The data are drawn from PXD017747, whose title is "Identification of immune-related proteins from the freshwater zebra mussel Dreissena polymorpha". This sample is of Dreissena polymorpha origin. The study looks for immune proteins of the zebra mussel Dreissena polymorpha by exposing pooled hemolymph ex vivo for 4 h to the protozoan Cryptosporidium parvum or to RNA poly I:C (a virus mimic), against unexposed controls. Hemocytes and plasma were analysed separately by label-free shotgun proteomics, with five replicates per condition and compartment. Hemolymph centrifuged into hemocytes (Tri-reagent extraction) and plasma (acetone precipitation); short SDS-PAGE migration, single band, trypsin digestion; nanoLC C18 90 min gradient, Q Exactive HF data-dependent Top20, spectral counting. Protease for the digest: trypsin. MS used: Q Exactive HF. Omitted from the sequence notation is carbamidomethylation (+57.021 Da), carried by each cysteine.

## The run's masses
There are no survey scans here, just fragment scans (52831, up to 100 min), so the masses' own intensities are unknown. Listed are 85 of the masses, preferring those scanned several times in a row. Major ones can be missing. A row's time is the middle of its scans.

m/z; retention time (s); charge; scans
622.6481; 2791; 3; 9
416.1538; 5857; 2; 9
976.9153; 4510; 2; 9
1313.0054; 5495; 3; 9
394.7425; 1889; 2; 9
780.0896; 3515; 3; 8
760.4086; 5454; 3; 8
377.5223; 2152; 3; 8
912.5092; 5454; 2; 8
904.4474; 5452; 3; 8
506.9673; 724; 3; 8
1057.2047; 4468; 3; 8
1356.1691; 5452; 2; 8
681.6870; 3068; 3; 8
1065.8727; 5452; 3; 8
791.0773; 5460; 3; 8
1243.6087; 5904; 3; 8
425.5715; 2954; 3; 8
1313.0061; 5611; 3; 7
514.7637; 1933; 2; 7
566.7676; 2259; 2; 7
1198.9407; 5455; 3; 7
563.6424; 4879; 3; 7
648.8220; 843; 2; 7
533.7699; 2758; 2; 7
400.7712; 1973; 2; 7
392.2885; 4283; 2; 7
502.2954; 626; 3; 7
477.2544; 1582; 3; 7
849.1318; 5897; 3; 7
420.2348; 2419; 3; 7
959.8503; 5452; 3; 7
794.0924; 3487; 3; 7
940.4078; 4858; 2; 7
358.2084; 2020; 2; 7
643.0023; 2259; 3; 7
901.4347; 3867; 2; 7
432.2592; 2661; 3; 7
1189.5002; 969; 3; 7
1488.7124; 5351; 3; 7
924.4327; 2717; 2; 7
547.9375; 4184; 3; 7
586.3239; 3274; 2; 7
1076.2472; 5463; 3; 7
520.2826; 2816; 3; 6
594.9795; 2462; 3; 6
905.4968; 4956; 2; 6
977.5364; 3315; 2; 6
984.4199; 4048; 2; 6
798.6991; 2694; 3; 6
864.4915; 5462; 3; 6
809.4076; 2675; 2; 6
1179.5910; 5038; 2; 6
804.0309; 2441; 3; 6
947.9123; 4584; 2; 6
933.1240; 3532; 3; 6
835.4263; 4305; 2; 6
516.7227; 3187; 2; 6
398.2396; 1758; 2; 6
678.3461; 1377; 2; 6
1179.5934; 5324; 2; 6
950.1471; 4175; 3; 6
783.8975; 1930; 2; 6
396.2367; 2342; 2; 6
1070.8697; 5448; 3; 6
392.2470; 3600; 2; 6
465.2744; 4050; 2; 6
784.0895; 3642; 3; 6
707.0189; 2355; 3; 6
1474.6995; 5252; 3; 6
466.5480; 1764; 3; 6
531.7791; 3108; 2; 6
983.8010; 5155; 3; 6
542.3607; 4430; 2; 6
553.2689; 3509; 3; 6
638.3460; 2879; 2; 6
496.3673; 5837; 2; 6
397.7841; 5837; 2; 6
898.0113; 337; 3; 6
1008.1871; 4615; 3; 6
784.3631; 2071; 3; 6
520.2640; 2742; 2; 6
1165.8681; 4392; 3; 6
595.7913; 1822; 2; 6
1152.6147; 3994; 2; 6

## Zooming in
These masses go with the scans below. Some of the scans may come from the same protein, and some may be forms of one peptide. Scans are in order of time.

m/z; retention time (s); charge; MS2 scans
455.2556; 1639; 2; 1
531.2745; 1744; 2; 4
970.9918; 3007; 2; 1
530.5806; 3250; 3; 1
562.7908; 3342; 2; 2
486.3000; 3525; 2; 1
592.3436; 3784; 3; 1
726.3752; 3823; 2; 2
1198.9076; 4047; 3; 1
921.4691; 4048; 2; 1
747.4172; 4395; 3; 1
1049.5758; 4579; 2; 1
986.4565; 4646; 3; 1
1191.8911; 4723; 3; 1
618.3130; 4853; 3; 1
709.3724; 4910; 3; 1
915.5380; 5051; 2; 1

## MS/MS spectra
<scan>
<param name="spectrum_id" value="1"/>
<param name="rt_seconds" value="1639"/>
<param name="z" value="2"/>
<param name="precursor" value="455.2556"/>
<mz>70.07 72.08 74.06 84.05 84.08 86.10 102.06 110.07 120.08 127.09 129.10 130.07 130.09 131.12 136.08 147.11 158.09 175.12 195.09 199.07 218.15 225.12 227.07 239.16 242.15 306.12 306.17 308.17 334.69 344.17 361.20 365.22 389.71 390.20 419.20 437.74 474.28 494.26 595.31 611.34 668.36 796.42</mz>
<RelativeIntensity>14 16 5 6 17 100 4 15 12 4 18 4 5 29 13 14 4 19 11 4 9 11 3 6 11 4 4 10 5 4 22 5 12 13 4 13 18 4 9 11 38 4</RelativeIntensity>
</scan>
Sequence: LQGHIWR
Conf.: 99%
From: Enolase-phosphatase E1 (DPMN_088339, A0A9D4QWB2)
Peak identities: 84.05 is Q-NH3 immonium | 86.10 is L/I immonium | 110.07 is H immonium | 158.09 is y1-NH3+ | 175.12 is y1+ | 195.09 is int(GH) | 225.12 is b2-NH3+ | 242.15 is b2+ | 306.17 is y4++ | 308.17 is int(GHI) | 334.69 is y5++ | 344.17 is y2-NH3+ | 361.20 is y2+ | 390.20 is y6-NH3++ | 419.20 is b4-NH3+ | 474.28 is y3+ | 611.34 is y4+ | 668.36 is y5+ | 796.42 is y6+

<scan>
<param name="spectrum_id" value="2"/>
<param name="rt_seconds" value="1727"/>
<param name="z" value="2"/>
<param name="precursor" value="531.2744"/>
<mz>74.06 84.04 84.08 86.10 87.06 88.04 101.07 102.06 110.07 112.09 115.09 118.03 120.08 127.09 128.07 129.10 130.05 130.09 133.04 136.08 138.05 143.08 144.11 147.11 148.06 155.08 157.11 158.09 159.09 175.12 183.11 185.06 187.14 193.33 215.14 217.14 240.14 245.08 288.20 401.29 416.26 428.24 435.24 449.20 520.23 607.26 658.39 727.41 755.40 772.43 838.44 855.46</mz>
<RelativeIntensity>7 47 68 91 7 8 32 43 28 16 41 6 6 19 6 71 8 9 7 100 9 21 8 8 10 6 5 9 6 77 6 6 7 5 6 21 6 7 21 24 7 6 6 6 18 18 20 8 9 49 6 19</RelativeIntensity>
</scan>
Sequence: AAM[Oxidation]NQELLR
Conf.: 99%
From: UTP--glucose-1-phosphate uridylyltransferase (DPMN_088447, A0A9D4QXW2)
Peak identities: 84.04 is E-H2O immonium | 86.10 is L/I immonium | 87.06 is N immonium | 101.07 is Q immonium | 102.06 is E immonium | 112.09 is R-NH3 immonium | 115.09 is a2+ | 143.08 is b2+ | 157.11 is y1-H2O+ | 158.09 is y1-NH3+ | 175.12 is y1+ | 288.20 is y2+ | 401.29 is y3+ | 658.39 is y5+ | 755.40 is y6-NH3+ | 772.43 is y6+ | 855.46 is y7-CH4SO+

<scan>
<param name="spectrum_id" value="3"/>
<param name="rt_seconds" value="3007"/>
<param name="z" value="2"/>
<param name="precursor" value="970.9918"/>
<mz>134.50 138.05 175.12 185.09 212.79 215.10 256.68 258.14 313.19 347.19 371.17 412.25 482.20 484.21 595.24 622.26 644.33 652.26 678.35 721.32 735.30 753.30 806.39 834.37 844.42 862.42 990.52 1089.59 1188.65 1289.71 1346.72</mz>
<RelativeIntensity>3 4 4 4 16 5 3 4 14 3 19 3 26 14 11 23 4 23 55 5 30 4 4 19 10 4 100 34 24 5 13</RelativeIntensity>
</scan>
Sequence: unassigned

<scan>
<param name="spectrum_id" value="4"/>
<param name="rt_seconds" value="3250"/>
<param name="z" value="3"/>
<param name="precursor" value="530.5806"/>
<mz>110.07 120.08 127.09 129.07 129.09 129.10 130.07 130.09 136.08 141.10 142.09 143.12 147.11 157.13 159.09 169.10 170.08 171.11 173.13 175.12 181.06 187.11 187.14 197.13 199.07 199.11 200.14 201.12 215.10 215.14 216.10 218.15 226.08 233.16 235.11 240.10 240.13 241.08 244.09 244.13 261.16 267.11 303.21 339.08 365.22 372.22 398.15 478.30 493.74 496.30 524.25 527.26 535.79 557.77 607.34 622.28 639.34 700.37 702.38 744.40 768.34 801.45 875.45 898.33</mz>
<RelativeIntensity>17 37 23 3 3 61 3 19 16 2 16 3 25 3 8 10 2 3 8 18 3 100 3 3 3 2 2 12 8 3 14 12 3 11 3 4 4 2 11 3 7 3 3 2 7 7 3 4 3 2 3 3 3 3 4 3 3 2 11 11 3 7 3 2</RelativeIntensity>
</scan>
Sequence: DVNEEQMHELFAK
Conf.: 99%
From: hydroxyacid-oxoacid transhydrogenase (DPMN_072414, A0A9D3Z8I2)
Peak identities: 110.07 is H immonium | 120.08 is F immonium | 129.10 is y1-H2O+ | 130.09 is y1-NH3+ | 147.11 is y1+ | 187.11 is a2+ | 200.14 is y2-H2O+ | 201.12 is y2-NH3+ | 215.10 is b2+ | 216.10 is int(NE-CO) | 218.15 is y2+ | 226.08 is int(NE-H2O) | 233.16 is int(LF-CO) | 244.09 is int(NE) | 261.16 is int(LF) | 267.11 is int(HE) | 365.22 is y3+ | 398.15 is int(MHE) | 478.30 is y4+ | 493.74 is y8-NH3++ | 527.26 is int(HELF) | 557.77 is y9-H2O++ | 607.34 is y5+ | 744.40 is y6+ | 875.45 is y7+

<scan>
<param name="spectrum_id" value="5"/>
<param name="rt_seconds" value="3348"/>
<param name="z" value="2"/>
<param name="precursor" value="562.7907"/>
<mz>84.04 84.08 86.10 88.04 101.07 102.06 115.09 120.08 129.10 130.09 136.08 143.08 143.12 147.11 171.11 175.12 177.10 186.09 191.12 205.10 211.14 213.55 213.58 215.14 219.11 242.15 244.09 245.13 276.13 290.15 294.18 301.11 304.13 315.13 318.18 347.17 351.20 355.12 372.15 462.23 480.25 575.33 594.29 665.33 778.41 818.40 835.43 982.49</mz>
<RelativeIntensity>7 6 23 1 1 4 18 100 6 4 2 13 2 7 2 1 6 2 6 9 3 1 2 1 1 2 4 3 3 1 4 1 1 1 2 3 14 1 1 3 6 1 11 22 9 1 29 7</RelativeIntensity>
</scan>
Sequence: AAFGLANEGFK
Conf.: 99%
From: FAD-dependent oxidoreductase 2 FAD-binding domain-containing protein (DPMN_021443, A0A9D4S9Y9)
Peak identities: 84.04 is E-H2O immonium | 84.08 is K-NH3 immonium | 86.10 is L/I immonium | 102.06 is E immonium | 115.09 is a2+ | 120.08 is F immonium | 129.10 is y1-H2O+ | 130.09 is y1-NH3+ | 143.08 is b2+ | 143.12 is int(GL-CO) | 147.11 is y1+ | 171.11 is int(GL) | 177.10 is int(FG-CO) | 186.09 is int(AN) | 191.12 is int(AF-CO) | 205.10 is int(FG) | 219.11 is int(AF) | 242.15 is int(GLA) | 244.09 is int(NE) | 276.13 is int(AFG) | 290.15 is b3+ | 294.18 is y2+ | 301.11 is int(NEG) | 315.13 is int(ANE) | 318.18 is int(FGL) | 347.17 is b4+ | 351.20 is y3+ | 372.15 is int(ANEG) | 462.23 is y4-H2O+ | 480.25 is y4+ | 594.29 is y5+ | 665.33 is y6+ | 778.41 is y7+ | 818.40 is y8-NH3+ | 835.43 is y8+ | 982.49 is y9+

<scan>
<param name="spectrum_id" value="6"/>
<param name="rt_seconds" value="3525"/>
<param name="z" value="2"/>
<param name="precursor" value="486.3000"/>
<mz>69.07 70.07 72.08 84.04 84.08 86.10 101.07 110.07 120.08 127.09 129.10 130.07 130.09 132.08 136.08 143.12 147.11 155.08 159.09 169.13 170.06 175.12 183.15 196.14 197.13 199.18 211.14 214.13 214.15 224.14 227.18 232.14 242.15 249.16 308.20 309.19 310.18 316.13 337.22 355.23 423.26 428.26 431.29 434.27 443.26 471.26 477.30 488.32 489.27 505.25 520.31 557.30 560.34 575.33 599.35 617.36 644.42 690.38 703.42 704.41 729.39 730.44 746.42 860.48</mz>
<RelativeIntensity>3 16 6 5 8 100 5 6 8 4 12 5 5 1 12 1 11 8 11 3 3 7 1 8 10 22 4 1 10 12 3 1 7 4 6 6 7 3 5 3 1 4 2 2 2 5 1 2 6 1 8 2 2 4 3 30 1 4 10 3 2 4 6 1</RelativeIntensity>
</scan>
Sequence: QLIPPLYK
Conf.: 99%
From: Formimidoyltransferase-cyclodeaminase (DPMN_065497, A0A9D3YTN5)
Peak identities: 70.07 is P immonium | 84.04 is Q-NH3 immonium | 84.08 is K-NH3 immonium | 86.10 is L/I immonium | 101.07 is a1+ | 129.10 is y1-H2O+ | 130.09 is y1-NH3+ | 136.08 is Y immonium | 147.11 is y1+ | 183.15 is int(IP-CO) | 199.18 is int(LI-CO) | 211.14 is int(IP) | 214.15 is a2+ | 224.14 is b2-H2O+ | 227.18 is int(LI) | 242.15 is b2+ | 308.20 is int(IPP) | 309.19 is y5++ | 310.18 is y2+ | 337.22 is b3-H2O+ | 355.23 is b3+ | 423.26 is y3+ | 434.27 is b4-H2O+ | 471.26 is int(PPLY) | 477.30 is p-H2O++ | 520.31 is y4+ | 617.36 is y5+ | 644.42 is b6-H2O+

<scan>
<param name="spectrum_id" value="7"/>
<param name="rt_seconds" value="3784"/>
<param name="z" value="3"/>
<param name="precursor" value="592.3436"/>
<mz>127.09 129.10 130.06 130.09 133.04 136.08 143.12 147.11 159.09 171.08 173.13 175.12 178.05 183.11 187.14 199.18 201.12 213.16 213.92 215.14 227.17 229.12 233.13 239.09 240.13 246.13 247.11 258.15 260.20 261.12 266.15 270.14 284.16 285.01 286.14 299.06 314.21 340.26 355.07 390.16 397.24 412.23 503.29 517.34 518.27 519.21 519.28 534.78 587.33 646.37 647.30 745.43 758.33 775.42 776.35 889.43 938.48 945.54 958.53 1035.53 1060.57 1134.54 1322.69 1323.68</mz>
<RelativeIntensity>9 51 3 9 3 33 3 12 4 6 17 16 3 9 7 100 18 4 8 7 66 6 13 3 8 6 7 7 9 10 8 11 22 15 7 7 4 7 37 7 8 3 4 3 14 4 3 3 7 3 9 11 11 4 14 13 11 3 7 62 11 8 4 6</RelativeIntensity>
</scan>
Sequence: LLIISTVPYEEKEIK
Conf.: 99%
From: RuvB-like helicase (DPMN_053631, A0A9D4CNQ9)
Peak identities: 129.10 is y1-H2O+ | 130.09 is y1-NH3+ | 136.08 is Y immonium | 147.11 is y1+ | 173.13 is int(IS-CO) | 183.11 is int(IS-H2O) | 199.18 is a2+ | 201.12 is int(IS) | 227.17 is b2+ | 233.13 is int(PY-CO) | 240.13 is int(EK-H2O) | 258.15 is int(EK) | 260.20 is y2+ | 261.12 is int(PY) | 314.21 is int(IIS) | 340.26 is b3+ | 390.16 is int(PYE) | 517.34 is y4+ | 518.27 is y8++ | 519.21 is int(PYEE) | 646.37 is y5+ | 647.30 is int(PYEEK) | 775.42 is y6+ | 776.35 is int(PYEEKE) | 938.48 is y7+ | 1035.53 is y8+ | 1322.69 is y11+

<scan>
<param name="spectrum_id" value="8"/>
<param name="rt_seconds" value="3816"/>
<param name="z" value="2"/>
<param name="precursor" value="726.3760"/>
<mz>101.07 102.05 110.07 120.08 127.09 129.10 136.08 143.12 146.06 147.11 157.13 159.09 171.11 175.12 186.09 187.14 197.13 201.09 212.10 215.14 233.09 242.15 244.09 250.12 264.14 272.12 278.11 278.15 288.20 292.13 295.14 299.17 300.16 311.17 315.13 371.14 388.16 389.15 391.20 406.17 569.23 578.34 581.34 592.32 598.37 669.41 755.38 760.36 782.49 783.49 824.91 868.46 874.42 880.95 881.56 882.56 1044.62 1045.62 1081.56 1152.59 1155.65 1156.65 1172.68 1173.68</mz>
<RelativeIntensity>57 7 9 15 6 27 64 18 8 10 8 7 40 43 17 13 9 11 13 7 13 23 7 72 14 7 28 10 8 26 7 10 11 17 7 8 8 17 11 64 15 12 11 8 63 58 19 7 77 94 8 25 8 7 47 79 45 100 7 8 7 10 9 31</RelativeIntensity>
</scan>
Sequence: VAEANVLYNTVMK
Conf.: 85%
From: Signal recognition particle subunit SRP72 (DPMN_163156, A0A9D4IUX8)
Peak identities: 102.05 is E immonium | 129.10 is y1-H2O+ | 136.08 is Y immonium | 143.12 is a2+ | 147.11 is y1+ | 171.11 is b2+ | 278.15 is y2+ | 300.16 is b3+ | 592.32 is y5+ | 755.38 is y6+ | 868.46 is y7+ | 1081.56 is y9+

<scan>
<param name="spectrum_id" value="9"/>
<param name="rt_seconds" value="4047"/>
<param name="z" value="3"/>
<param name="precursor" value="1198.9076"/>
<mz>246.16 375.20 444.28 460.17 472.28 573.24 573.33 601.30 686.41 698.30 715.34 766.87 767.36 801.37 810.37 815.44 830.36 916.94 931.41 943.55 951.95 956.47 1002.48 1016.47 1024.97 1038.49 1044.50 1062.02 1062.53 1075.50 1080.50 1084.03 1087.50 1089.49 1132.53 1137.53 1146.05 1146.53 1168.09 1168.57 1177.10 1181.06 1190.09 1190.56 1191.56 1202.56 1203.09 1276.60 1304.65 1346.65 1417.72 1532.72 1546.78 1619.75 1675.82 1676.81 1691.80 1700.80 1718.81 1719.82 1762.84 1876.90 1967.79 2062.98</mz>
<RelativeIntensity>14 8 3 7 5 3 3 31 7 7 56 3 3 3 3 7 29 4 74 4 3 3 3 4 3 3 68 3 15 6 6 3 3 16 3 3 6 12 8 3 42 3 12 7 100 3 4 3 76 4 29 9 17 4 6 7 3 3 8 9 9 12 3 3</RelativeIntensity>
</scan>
Sequence: TIKTEIEKNCEADSVNSEEILFLTDNPEEAR
Conf.: 99%
From: Enolase-phosphatase E1 (DPMN_088339, A0A9D4QWB2)
Peak identities: 246.16 is y2+ | 375.20 is y3+ | 444.28 is b4+ | 460.17 is int(NSEE) | 472.28 is b8++ | 573.33 is b5+ | 601.30 is y5+ | 686.41 is b6+ | 698.30 is y6-NH3+ | 715.34 is y6+ | 766.87 is b13++ | 801.37 is b14-H2O++ | 810.37 is b14++ | 815.44 is b7+ | 830.36 is y7+ | 916.94 is b16++ | 931.41 is y8+ | 943.55 is b8+ | 951.95 is b17-NH3++ | 1016.47 is b18-NH3++ | 1024.97 is b18++ | 1044.50 is y9+ | 1080.50 is b19-H2O++ | 1089.49 is b19++ | 1137.53 is b20-NH3++ | 1146.05 is b20++ | 1181.06 is y21-NH3++ | 1191.56 is y10+ | 1202.56 is b21++ | 1304.65 is y11+ | 1346.65 is b11+ | 1417.72 is b12+ | 1532.72 is b13+ | 1546.78 is y13+ | 1619.75 is b14+ | 1675.82 is y14+ | 1676.81 is y14+ M+1 | 1700.80 is b15-H2O+ | 1718.81 is b15+ | 1719.82 is b15+ M+1 | 1762.84 is y15+ | 1876.90 is y16+ | 2062.98 is y18+

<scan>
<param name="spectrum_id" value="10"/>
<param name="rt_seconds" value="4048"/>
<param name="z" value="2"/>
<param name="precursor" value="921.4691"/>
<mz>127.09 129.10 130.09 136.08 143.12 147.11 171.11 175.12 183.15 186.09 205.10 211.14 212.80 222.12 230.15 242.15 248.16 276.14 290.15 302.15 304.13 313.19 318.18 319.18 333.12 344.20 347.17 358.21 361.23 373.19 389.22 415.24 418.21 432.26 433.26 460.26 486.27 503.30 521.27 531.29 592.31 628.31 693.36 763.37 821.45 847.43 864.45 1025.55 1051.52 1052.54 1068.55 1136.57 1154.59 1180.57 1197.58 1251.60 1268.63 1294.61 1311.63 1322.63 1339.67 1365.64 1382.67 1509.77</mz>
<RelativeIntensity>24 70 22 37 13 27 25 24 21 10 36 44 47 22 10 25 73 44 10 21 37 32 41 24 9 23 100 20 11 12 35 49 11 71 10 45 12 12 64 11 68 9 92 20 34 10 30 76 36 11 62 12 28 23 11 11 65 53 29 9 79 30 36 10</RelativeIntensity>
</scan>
Against scan 5, this peptide measures about 717.36 Da heavier. Recurring here: scan 5's b3+, b4+ and y1+. Moved by the same mass: that scan's y3+ to 1068.55 (y9+ here), y4+ to 1197.58 (y10+ here), y5+ to 1311.63 (y11+ here), y6+ to 1382.67 (y12+ here).
Sequence: AAFGLANEGFK[Carbamyl]TACITK
Conf.: 85%
From: FAD-dependent oxidoreductase 2 FAD-binding domain-containing protein (DPMN_021443, A0A9D4S9Y9)
Peak identities: 129.10 is y1-H2O+ | 130.09 is y1-NH3+ | 143.12 is int(GL-CO) | 147.11 is y1+ | 171.11 is int(GL) | 186.09 is int(AN) | 205.10 is int(FG) | 230.15 is y2-H2O+ | 242.15 is int(GLA) | 248.16 is y2+ | 276.14 is int(AFG) | 290.15 is b3+ | 318.18 is int(FGL) | 319.18 is a4+ | 333.12 is int(TAC) | 347.17 is b4+ | 389.22 is int(AFGL) | 432.26 is a5+ | 460.26 is b5+ | 503.30 is a6+ | 521.27 is y4+ | 531.29 is b6+ | 592.31 is y5+ | 628.31 is b7-NH3+ | 693.36 is y6+ | 847.43 is y7-NH3+ | 864.45 is y7+ | 1051.52 is y9-NH3+ | 1068.55 is y9+ | 1180.57 is y10-NH3+ | 1197.58 is y10+ | 1294.61 is y11-NH3+ | 1311.63 is y11+ | 1365.64 is y12-NH3+ | 1382.67 is y12+

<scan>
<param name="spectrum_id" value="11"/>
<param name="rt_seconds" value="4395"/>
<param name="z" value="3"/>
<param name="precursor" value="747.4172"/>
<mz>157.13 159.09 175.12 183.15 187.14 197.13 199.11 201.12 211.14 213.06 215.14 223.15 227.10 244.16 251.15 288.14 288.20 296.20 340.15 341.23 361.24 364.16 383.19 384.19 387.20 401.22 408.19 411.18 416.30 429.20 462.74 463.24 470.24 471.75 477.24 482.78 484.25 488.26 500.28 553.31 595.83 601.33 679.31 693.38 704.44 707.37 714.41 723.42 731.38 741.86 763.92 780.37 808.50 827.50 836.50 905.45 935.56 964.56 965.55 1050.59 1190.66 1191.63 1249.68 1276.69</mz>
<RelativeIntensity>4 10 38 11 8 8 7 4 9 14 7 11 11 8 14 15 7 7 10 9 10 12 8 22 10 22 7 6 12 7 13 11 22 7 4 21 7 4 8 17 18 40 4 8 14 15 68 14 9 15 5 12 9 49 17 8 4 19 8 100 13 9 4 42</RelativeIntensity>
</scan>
Sequence: ALRPDLGIVDPEHLITVPER
Conf.: 99%
From: hydroxyacid-oxoacid transhydrogenase (DPMN_072414, A0A9D3Z8I2)
Peak identities: 157.13 is a2+ | 175.12 is y1+ | 187.14 is int(IT-CO) | 197.13 is int(VP) | 199.11 is int(PE-CO) | 201.12 is int(TV) | 215.14 is int(IT) | 223.15 is int(HL-CO) | 227.10 is int(PE) | 251.15 is int(HL) | 341.23 is b3+ | 364.16 is int(PEH) | 383.19 is int(PDLG) | 384.19 is y3-NH3+ | 401.22 is y3+ | 477.24 is int(PEHL) | 482.78 is y8++ | 500.28 is y4+ | 553.31 is b5+ | 595.83 is y10++ | 601.33 is y5+ | 707.37 is b13++ | 714.41 is y6+ | 723.42 is b7+ | 763.92 is b14++ | 827.50 is y7+ | 836.50 is b8+ | 935.56 is b9+ | 964.56 is y8+ | 1050.59 is b10+ | 1190.66 is y10+ | 1276.69 is b12+

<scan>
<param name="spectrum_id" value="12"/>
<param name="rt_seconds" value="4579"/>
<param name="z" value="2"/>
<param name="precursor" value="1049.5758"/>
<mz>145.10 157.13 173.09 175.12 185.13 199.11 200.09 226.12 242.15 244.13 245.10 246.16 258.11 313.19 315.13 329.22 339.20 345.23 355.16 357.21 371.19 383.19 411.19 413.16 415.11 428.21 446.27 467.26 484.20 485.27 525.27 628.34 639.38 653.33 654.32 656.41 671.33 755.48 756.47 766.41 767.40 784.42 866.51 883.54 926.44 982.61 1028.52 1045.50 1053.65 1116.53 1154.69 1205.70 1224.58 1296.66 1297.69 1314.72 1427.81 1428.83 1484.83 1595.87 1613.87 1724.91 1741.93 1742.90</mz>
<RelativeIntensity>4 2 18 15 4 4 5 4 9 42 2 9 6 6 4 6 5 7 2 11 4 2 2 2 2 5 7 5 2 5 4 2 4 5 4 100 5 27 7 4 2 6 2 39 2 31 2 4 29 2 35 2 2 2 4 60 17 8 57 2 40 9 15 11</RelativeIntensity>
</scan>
Sequence: TAALQEGLCTAVQVPLTVAR
Conf.: 90%
From: Formimidoyltransferase-cyclodeaminase (DPMN_065497, A0A9D3YTN5)
Peak identities: 145.10 is a2+ | 157.13 is int(AL-CO) | 173.09 is b2+ | 175.12 is y1+ | 185.13 is int(AL) | 226.12 is b3-H2O+ | 242.15 is int(LQ) | 244.13 is b3+ | 246.16 is y2+ | 258.11 is int(QE) | 313.19 is int(ALQ) | 315.13 is int(QEG) | 329.22 is a4+ | 339.20 is b4-H2O+ | 345.23 is y3+ | 357.21 is b4+ | 428.21 is int(LQEG) | 446.27 is y4+ | 467.26 is b5-H2O+ | 485.27 is b5+ | 639.38 is y6-NH3+ | 653.33 is b7-H2O+ | 654.32 is b7-NH3+ | 656.41 is y6+ | 671.33 is b7+ | 755.48 is y7+ | 766.41 is b8-H2O+ | 767.40 is b8-NH3+ | 784.42 is b8+ | 866.51 is y8-NH3+ | 883.54 is y8+ | 926.44 is b9-H2O+ | 982.61 is y9+ | 1045.50 is b10+ | 1053.65 is y10+ | 1116.53 is b11+ | 1154.69 is y11+ | 1297.69 is y12-NH3+ | 1314.72 is y12+ | 1427.81 is y13+ | 1484.83 is y14+ | 1595.87 is y15-H2O+ | 1613.87 is y15+ | 1724.91 is y16-NH3+ | 1741.93 is y16+

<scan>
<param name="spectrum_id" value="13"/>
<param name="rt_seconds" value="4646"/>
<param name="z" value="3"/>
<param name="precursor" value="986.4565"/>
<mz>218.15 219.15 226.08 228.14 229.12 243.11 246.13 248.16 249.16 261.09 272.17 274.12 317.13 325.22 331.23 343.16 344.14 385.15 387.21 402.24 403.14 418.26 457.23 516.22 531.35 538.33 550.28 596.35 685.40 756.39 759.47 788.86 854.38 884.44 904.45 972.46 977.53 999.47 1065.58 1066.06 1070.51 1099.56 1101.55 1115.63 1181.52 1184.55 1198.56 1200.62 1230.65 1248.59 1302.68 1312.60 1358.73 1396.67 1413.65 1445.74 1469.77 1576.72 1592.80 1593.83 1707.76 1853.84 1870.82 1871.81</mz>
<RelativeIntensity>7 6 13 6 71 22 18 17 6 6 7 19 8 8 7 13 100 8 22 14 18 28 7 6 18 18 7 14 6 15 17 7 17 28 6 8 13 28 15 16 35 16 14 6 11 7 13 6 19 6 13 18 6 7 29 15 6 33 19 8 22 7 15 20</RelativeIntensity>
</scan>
Sequence: DIDINQCLLYMYTNQADQCHQLAK with an M+2 precursor
Conf.: 99%
From: Signal recognition particle subunit SRP72 (DPMN_163156, A0A9D4IUX8)
Peak identities: 218.15 is y2+ | 228.14 is int(IN) | 229.12 is b2+ | 243.11 is int(NQ) | 246.13 is int(CL-CO) | 274.12 is int(CL) | 331.23 is y3+ | 343.16 is int(DIN) | 344.14 is b3+ | 387.21 is int(CLL) | 403.14 is int(NQC) | 457.23 is b4+ | 596.35 is y5+ | 756.39 is y6+ | 788.86 is y13++ | 854.38 is y14++ | 884.44 is y7+ | 972.46 is b8+ | 999.47 is y8+ | 1070.51 is y9+ | 1198.56 is y10+ | 1248.59 is b10+ | 1312.60 is y11+ | 1413.65 is y12+ | 1576.72 is y13+ | 1707.76 is y14+ | 1870.82 is y15+ | 1871.81 is y15+ M+1

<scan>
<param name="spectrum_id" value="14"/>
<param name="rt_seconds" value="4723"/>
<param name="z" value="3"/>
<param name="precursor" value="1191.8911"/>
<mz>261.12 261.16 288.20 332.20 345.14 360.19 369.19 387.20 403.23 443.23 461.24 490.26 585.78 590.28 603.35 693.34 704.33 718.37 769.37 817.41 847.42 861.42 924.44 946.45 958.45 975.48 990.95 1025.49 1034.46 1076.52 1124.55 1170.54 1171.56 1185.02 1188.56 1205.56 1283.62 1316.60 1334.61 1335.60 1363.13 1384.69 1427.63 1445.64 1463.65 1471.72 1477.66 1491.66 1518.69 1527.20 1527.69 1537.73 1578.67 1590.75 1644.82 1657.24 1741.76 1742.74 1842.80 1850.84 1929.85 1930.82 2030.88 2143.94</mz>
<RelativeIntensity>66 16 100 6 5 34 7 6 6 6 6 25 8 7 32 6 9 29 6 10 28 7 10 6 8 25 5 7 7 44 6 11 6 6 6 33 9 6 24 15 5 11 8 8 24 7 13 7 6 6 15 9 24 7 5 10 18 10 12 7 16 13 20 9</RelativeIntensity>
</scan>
Sequence: LFPYVTENIESHLTSTYDEEETQEDISDLR
Conf.: 90%
From: Enolase-phosphatase E1 (DPMN_088339, A0A9D4QWB2)
Peak identities: 261.12 is int(PY) | 261.16 is b2+ | 288.20 is y2+ | 345.14 is int(TEN) | 360.19 is int(PYV) | 403.23 is y3+ | 461.24 is int(PYVT) | 490.26 is y4+ | 590.28 is int(PYVTE) | 603.35 is y5+ | 704.33 is int(PYVTEN) | 718.37 is y6+ | 847.42 is y7+ | 958.45 is y8-NH3+ | 975.48 is y8+ | 1076.52 is y9+ | 1188.56 is y10-NH3+ | 1205.56 is y10+ | 1316.60 is y11-H2O+ | 1334.61 is y11+ | 1445.64 is y12-H2O+ | 1463.65 is y12+ | 1477.66 is y25++ | 1518.69 is y26-NH3++ | 1527.20 is y26++ | 1578.67 is y13+ | 1644.82 is b14+ | 1657.24 is y28++ | 1741.76 is y14+ | 1842.80 is y15+ | 1929.85 is y16+ | 2030.88 is y17+ | 2143.94 is y18+

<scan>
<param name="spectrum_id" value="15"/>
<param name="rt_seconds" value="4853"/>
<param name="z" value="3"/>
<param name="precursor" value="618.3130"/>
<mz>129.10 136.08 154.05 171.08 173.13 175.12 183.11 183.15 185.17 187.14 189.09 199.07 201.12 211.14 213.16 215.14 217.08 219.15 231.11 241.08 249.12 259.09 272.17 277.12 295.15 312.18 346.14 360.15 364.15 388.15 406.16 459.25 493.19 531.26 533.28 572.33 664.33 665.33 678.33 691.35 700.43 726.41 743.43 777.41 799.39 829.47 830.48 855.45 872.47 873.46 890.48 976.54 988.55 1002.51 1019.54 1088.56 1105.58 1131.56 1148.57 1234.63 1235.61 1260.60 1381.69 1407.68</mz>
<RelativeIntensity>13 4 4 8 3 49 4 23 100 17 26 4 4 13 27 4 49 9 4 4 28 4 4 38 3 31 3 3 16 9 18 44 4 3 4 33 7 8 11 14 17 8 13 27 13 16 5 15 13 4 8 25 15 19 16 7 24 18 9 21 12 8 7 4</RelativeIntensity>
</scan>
Sequence: no peptide assigned

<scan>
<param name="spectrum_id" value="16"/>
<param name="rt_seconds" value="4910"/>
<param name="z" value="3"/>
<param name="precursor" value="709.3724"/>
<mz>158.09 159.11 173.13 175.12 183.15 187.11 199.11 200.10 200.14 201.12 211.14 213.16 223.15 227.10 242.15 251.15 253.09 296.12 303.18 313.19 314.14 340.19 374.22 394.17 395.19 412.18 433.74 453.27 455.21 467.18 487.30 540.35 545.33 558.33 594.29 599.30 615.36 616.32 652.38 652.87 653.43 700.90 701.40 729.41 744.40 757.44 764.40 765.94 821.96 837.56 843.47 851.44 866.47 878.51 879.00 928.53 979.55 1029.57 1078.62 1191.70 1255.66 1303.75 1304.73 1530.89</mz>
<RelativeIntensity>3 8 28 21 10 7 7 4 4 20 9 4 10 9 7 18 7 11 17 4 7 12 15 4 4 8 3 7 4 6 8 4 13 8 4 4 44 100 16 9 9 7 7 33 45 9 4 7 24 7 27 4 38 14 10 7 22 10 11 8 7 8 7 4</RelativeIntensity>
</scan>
Sequence: TVYTFVGTPESVVEGALAGAR with an M+2 precursor
Conf.: 99%
From: Formimidoyltransferase-cyclodeaminase (DPMN_065497, A0A9D3YTN5)
Peak identities: 158.09 is y1-NH3+ | 173.13 is a2+ | 175.12 is y1+ | 200.10 is int(AGA) | 201.12 is b2+ | 242.15 is int(GAL) | 296.12 is int(PES-H2O) | 303.18 is y3+ | 313.19 is int(GALA) | 314.14 is int(PES) | 374.22 is y4+ | 394.17 is int(YTF-H2O) | 412.18 is int(YTF) | 487.30 is y5+ | 558.33 is y6+ | 594.29 is b5-H2O+ | 615.36 is y7+ | 744.40 is y8+ | 843.47 is y9+ | 851.44 is b8-H2O+ | 1029.57 is y11+ | 1255.66 is y13+

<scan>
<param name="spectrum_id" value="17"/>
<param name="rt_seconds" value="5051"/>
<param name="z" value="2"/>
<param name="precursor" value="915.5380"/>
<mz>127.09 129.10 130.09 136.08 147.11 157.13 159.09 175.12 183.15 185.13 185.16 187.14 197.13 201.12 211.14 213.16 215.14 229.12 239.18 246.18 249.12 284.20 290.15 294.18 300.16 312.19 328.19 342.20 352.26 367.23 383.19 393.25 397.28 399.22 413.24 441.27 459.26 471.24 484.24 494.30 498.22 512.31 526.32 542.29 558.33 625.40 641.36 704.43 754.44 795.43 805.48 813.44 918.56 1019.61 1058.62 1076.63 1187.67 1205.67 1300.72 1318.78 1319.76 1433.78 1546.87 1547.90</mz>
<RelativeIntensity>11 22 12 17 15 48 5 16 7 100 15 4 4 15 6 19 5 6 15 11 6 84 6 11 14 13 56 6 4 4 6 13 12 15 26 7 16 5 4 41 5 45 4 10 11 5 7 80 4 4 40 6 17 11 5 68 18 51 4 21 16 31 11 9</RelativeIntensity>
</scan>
Sequence: AIVLDIEGTITPITFVK
Conf.: 99%
From: Enolase-phosphatase E1 (DPMN_088339, A0A9D4QWB2)
Peak identities: 129.10 is y1-H2O+ | 130.09 is y1-NH3+ | 147.11 is y1+ | 157.13 is a2+ | 183.15 is int(PI-CO) | 185.13 is b2+ | 185.16 is int(IV-CO) | 187.14 is int(TI-CO) | 197.13 is int(TI-H2O) | 201.12 is int(LD-CO) | 211.14 is int(PI) | 213.16 is int(IV) | 215.14 is int(TI) | 229.12 is int(LD) | 246.18 is y2+ | 249.12 is int(TF) | 284.20 is b3+ | 294.18 is int(ITP-H2O) | 300.16 is int(IEG) | 312.19 is int(ITP) | 328.19 is int(VLD) | 342.20 is int(LDI) | 393.25 is y3+ | 397.28 is b4+ | 413.24 is int(TITP) | 441.27 is int(IVLD) | 459.26 is int(PITF) | 494.30 is y4+ | 512.31 is b5+ | 558.33 is int(PITFV) | 625.40 is b6+ | 704.43 is y6+ | 754.44 is b7+ | 805.48 is y7+ | 918.56 is y8+ | 1019.61 is y9+ | 1058.62 is y10-H2O+ | 1076.63 is y10+ | 1187.67 is y11-H2O+ | 1205.67 is y11+ | 1433.78 is y13+ | 1546.87 is y14+

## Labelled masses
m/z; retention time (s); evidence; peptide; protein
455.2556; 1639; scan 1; LQGHIWR; Enolase-phosphatase E1 (A0A9D4QWB2)
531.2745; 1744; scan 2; AAM[Oxidation]NQELLR; UTP--glucose-1-phosphate uridylyltransferase (A0A9D4QXW2)
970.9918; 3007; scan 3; unassigned; -
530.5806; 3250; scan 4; DVNEEQMHELFAK; hydroxyacid-oxoacid transhydrogenase (A0A9D3Z8I2)
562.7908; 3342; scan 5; AAFGLANEGFK; FAD-dependent oxidoreductase 2 FAD-binding domain-containing protein (A0A9D4S9Y9)
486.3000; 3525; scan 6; QLIPPLYK; Formimidoyltransferase-cyclodeaminase (A0A9D3YTN5)
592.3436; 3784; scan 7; LLIISTVPYEEKEIK; RuvB-like helicase (A0A9D4CNQ9)
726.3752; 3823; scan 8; VAEANVLYNTVMK; Signal recognition particle subunit SRP72 (A0A9D4IUX8)
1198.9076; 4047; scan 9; TIKTEIEKNCEADSVNSEEILFLTDNPEEAR; Enolase-phosphatase E1 (A0A9D4QWB2)
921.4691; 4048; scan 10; AAFGLANEGFK[Carbamyl]TACITK; FAD-dependent oxidoreductase 2 FAD-binding domain-containing protein (A0A9D4S9Y9)
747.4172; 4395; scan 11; ALRPDLGIVDPEHLITVPER; hydroxyacid-oxoacid transhydrogenase (A0A9D3Z8I2)
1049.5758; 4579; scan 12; TAALQEGLCTAVQVPLTVAR; Formimidoyltransferase-cyclodeaminase (A0A9D3YTN5)
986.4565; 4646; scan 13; DIDINQCLLYMYTNQADQCHQLAK with an M+2 precursor; Signal recognition particle subunit SRP72 (A0A9D4IUX8)
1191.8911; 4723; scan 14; LFPYVTENIESHLTSTYDEEETQEDISDLR; Enolase-phosphatase E1 (A0A9D4QWB2)
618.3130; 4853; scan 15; unassigned; -
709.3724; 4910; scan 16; TVYTFVGTPESVVEGALAGAR with an M+2 precursor; Formimidoyltransferase-cyclodeaminase (A0A9D3YTN5)
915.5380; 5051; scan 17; AIVLDIEGTITPITFVK; Enolase-phosphatase E1 (A0A9D4QWB2)

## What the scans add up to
- Scans 1, 9, 14 and 17: 4 peptides of Enolase-phosphatase E1 (DPMN_088339, A0A9D4QWB2). These scans cover residues 22-38, 41-70, 121-127 and 203-233 of its 338 residues.
- Scans 4 and 11: 2 peptides of hydroxyacid-oxoacid transhydrogenase (DPMN_072414, A0A9D3Z8I2). These scans cover residues 214-233 and 449-461 of its 466 residues.
- Scans 5 and 10: 2 peptides of FAD-dependent oxidoreductase 2 FAD-binding domain-containing protein (DPMN_021443, A0A9D4S9Y9). These scans cover residues 29-45 of its 75 residues.
- Scans 6, 12 and 16: 3 peptides of Formimidoyltransferase-cyclodeaminase (DPMN_065497, A0A9D3YTN5). These scans cover residues 47-67, 392-399 and 436-455 of its 540 residues.
- Scans 8 and 13: 2 peptides of Signal recognition particle subunit SRP72 (DPMN_163156, A0A9D4IUX8). These scans cover residues 240-252 and 303-326 of its 418 residues.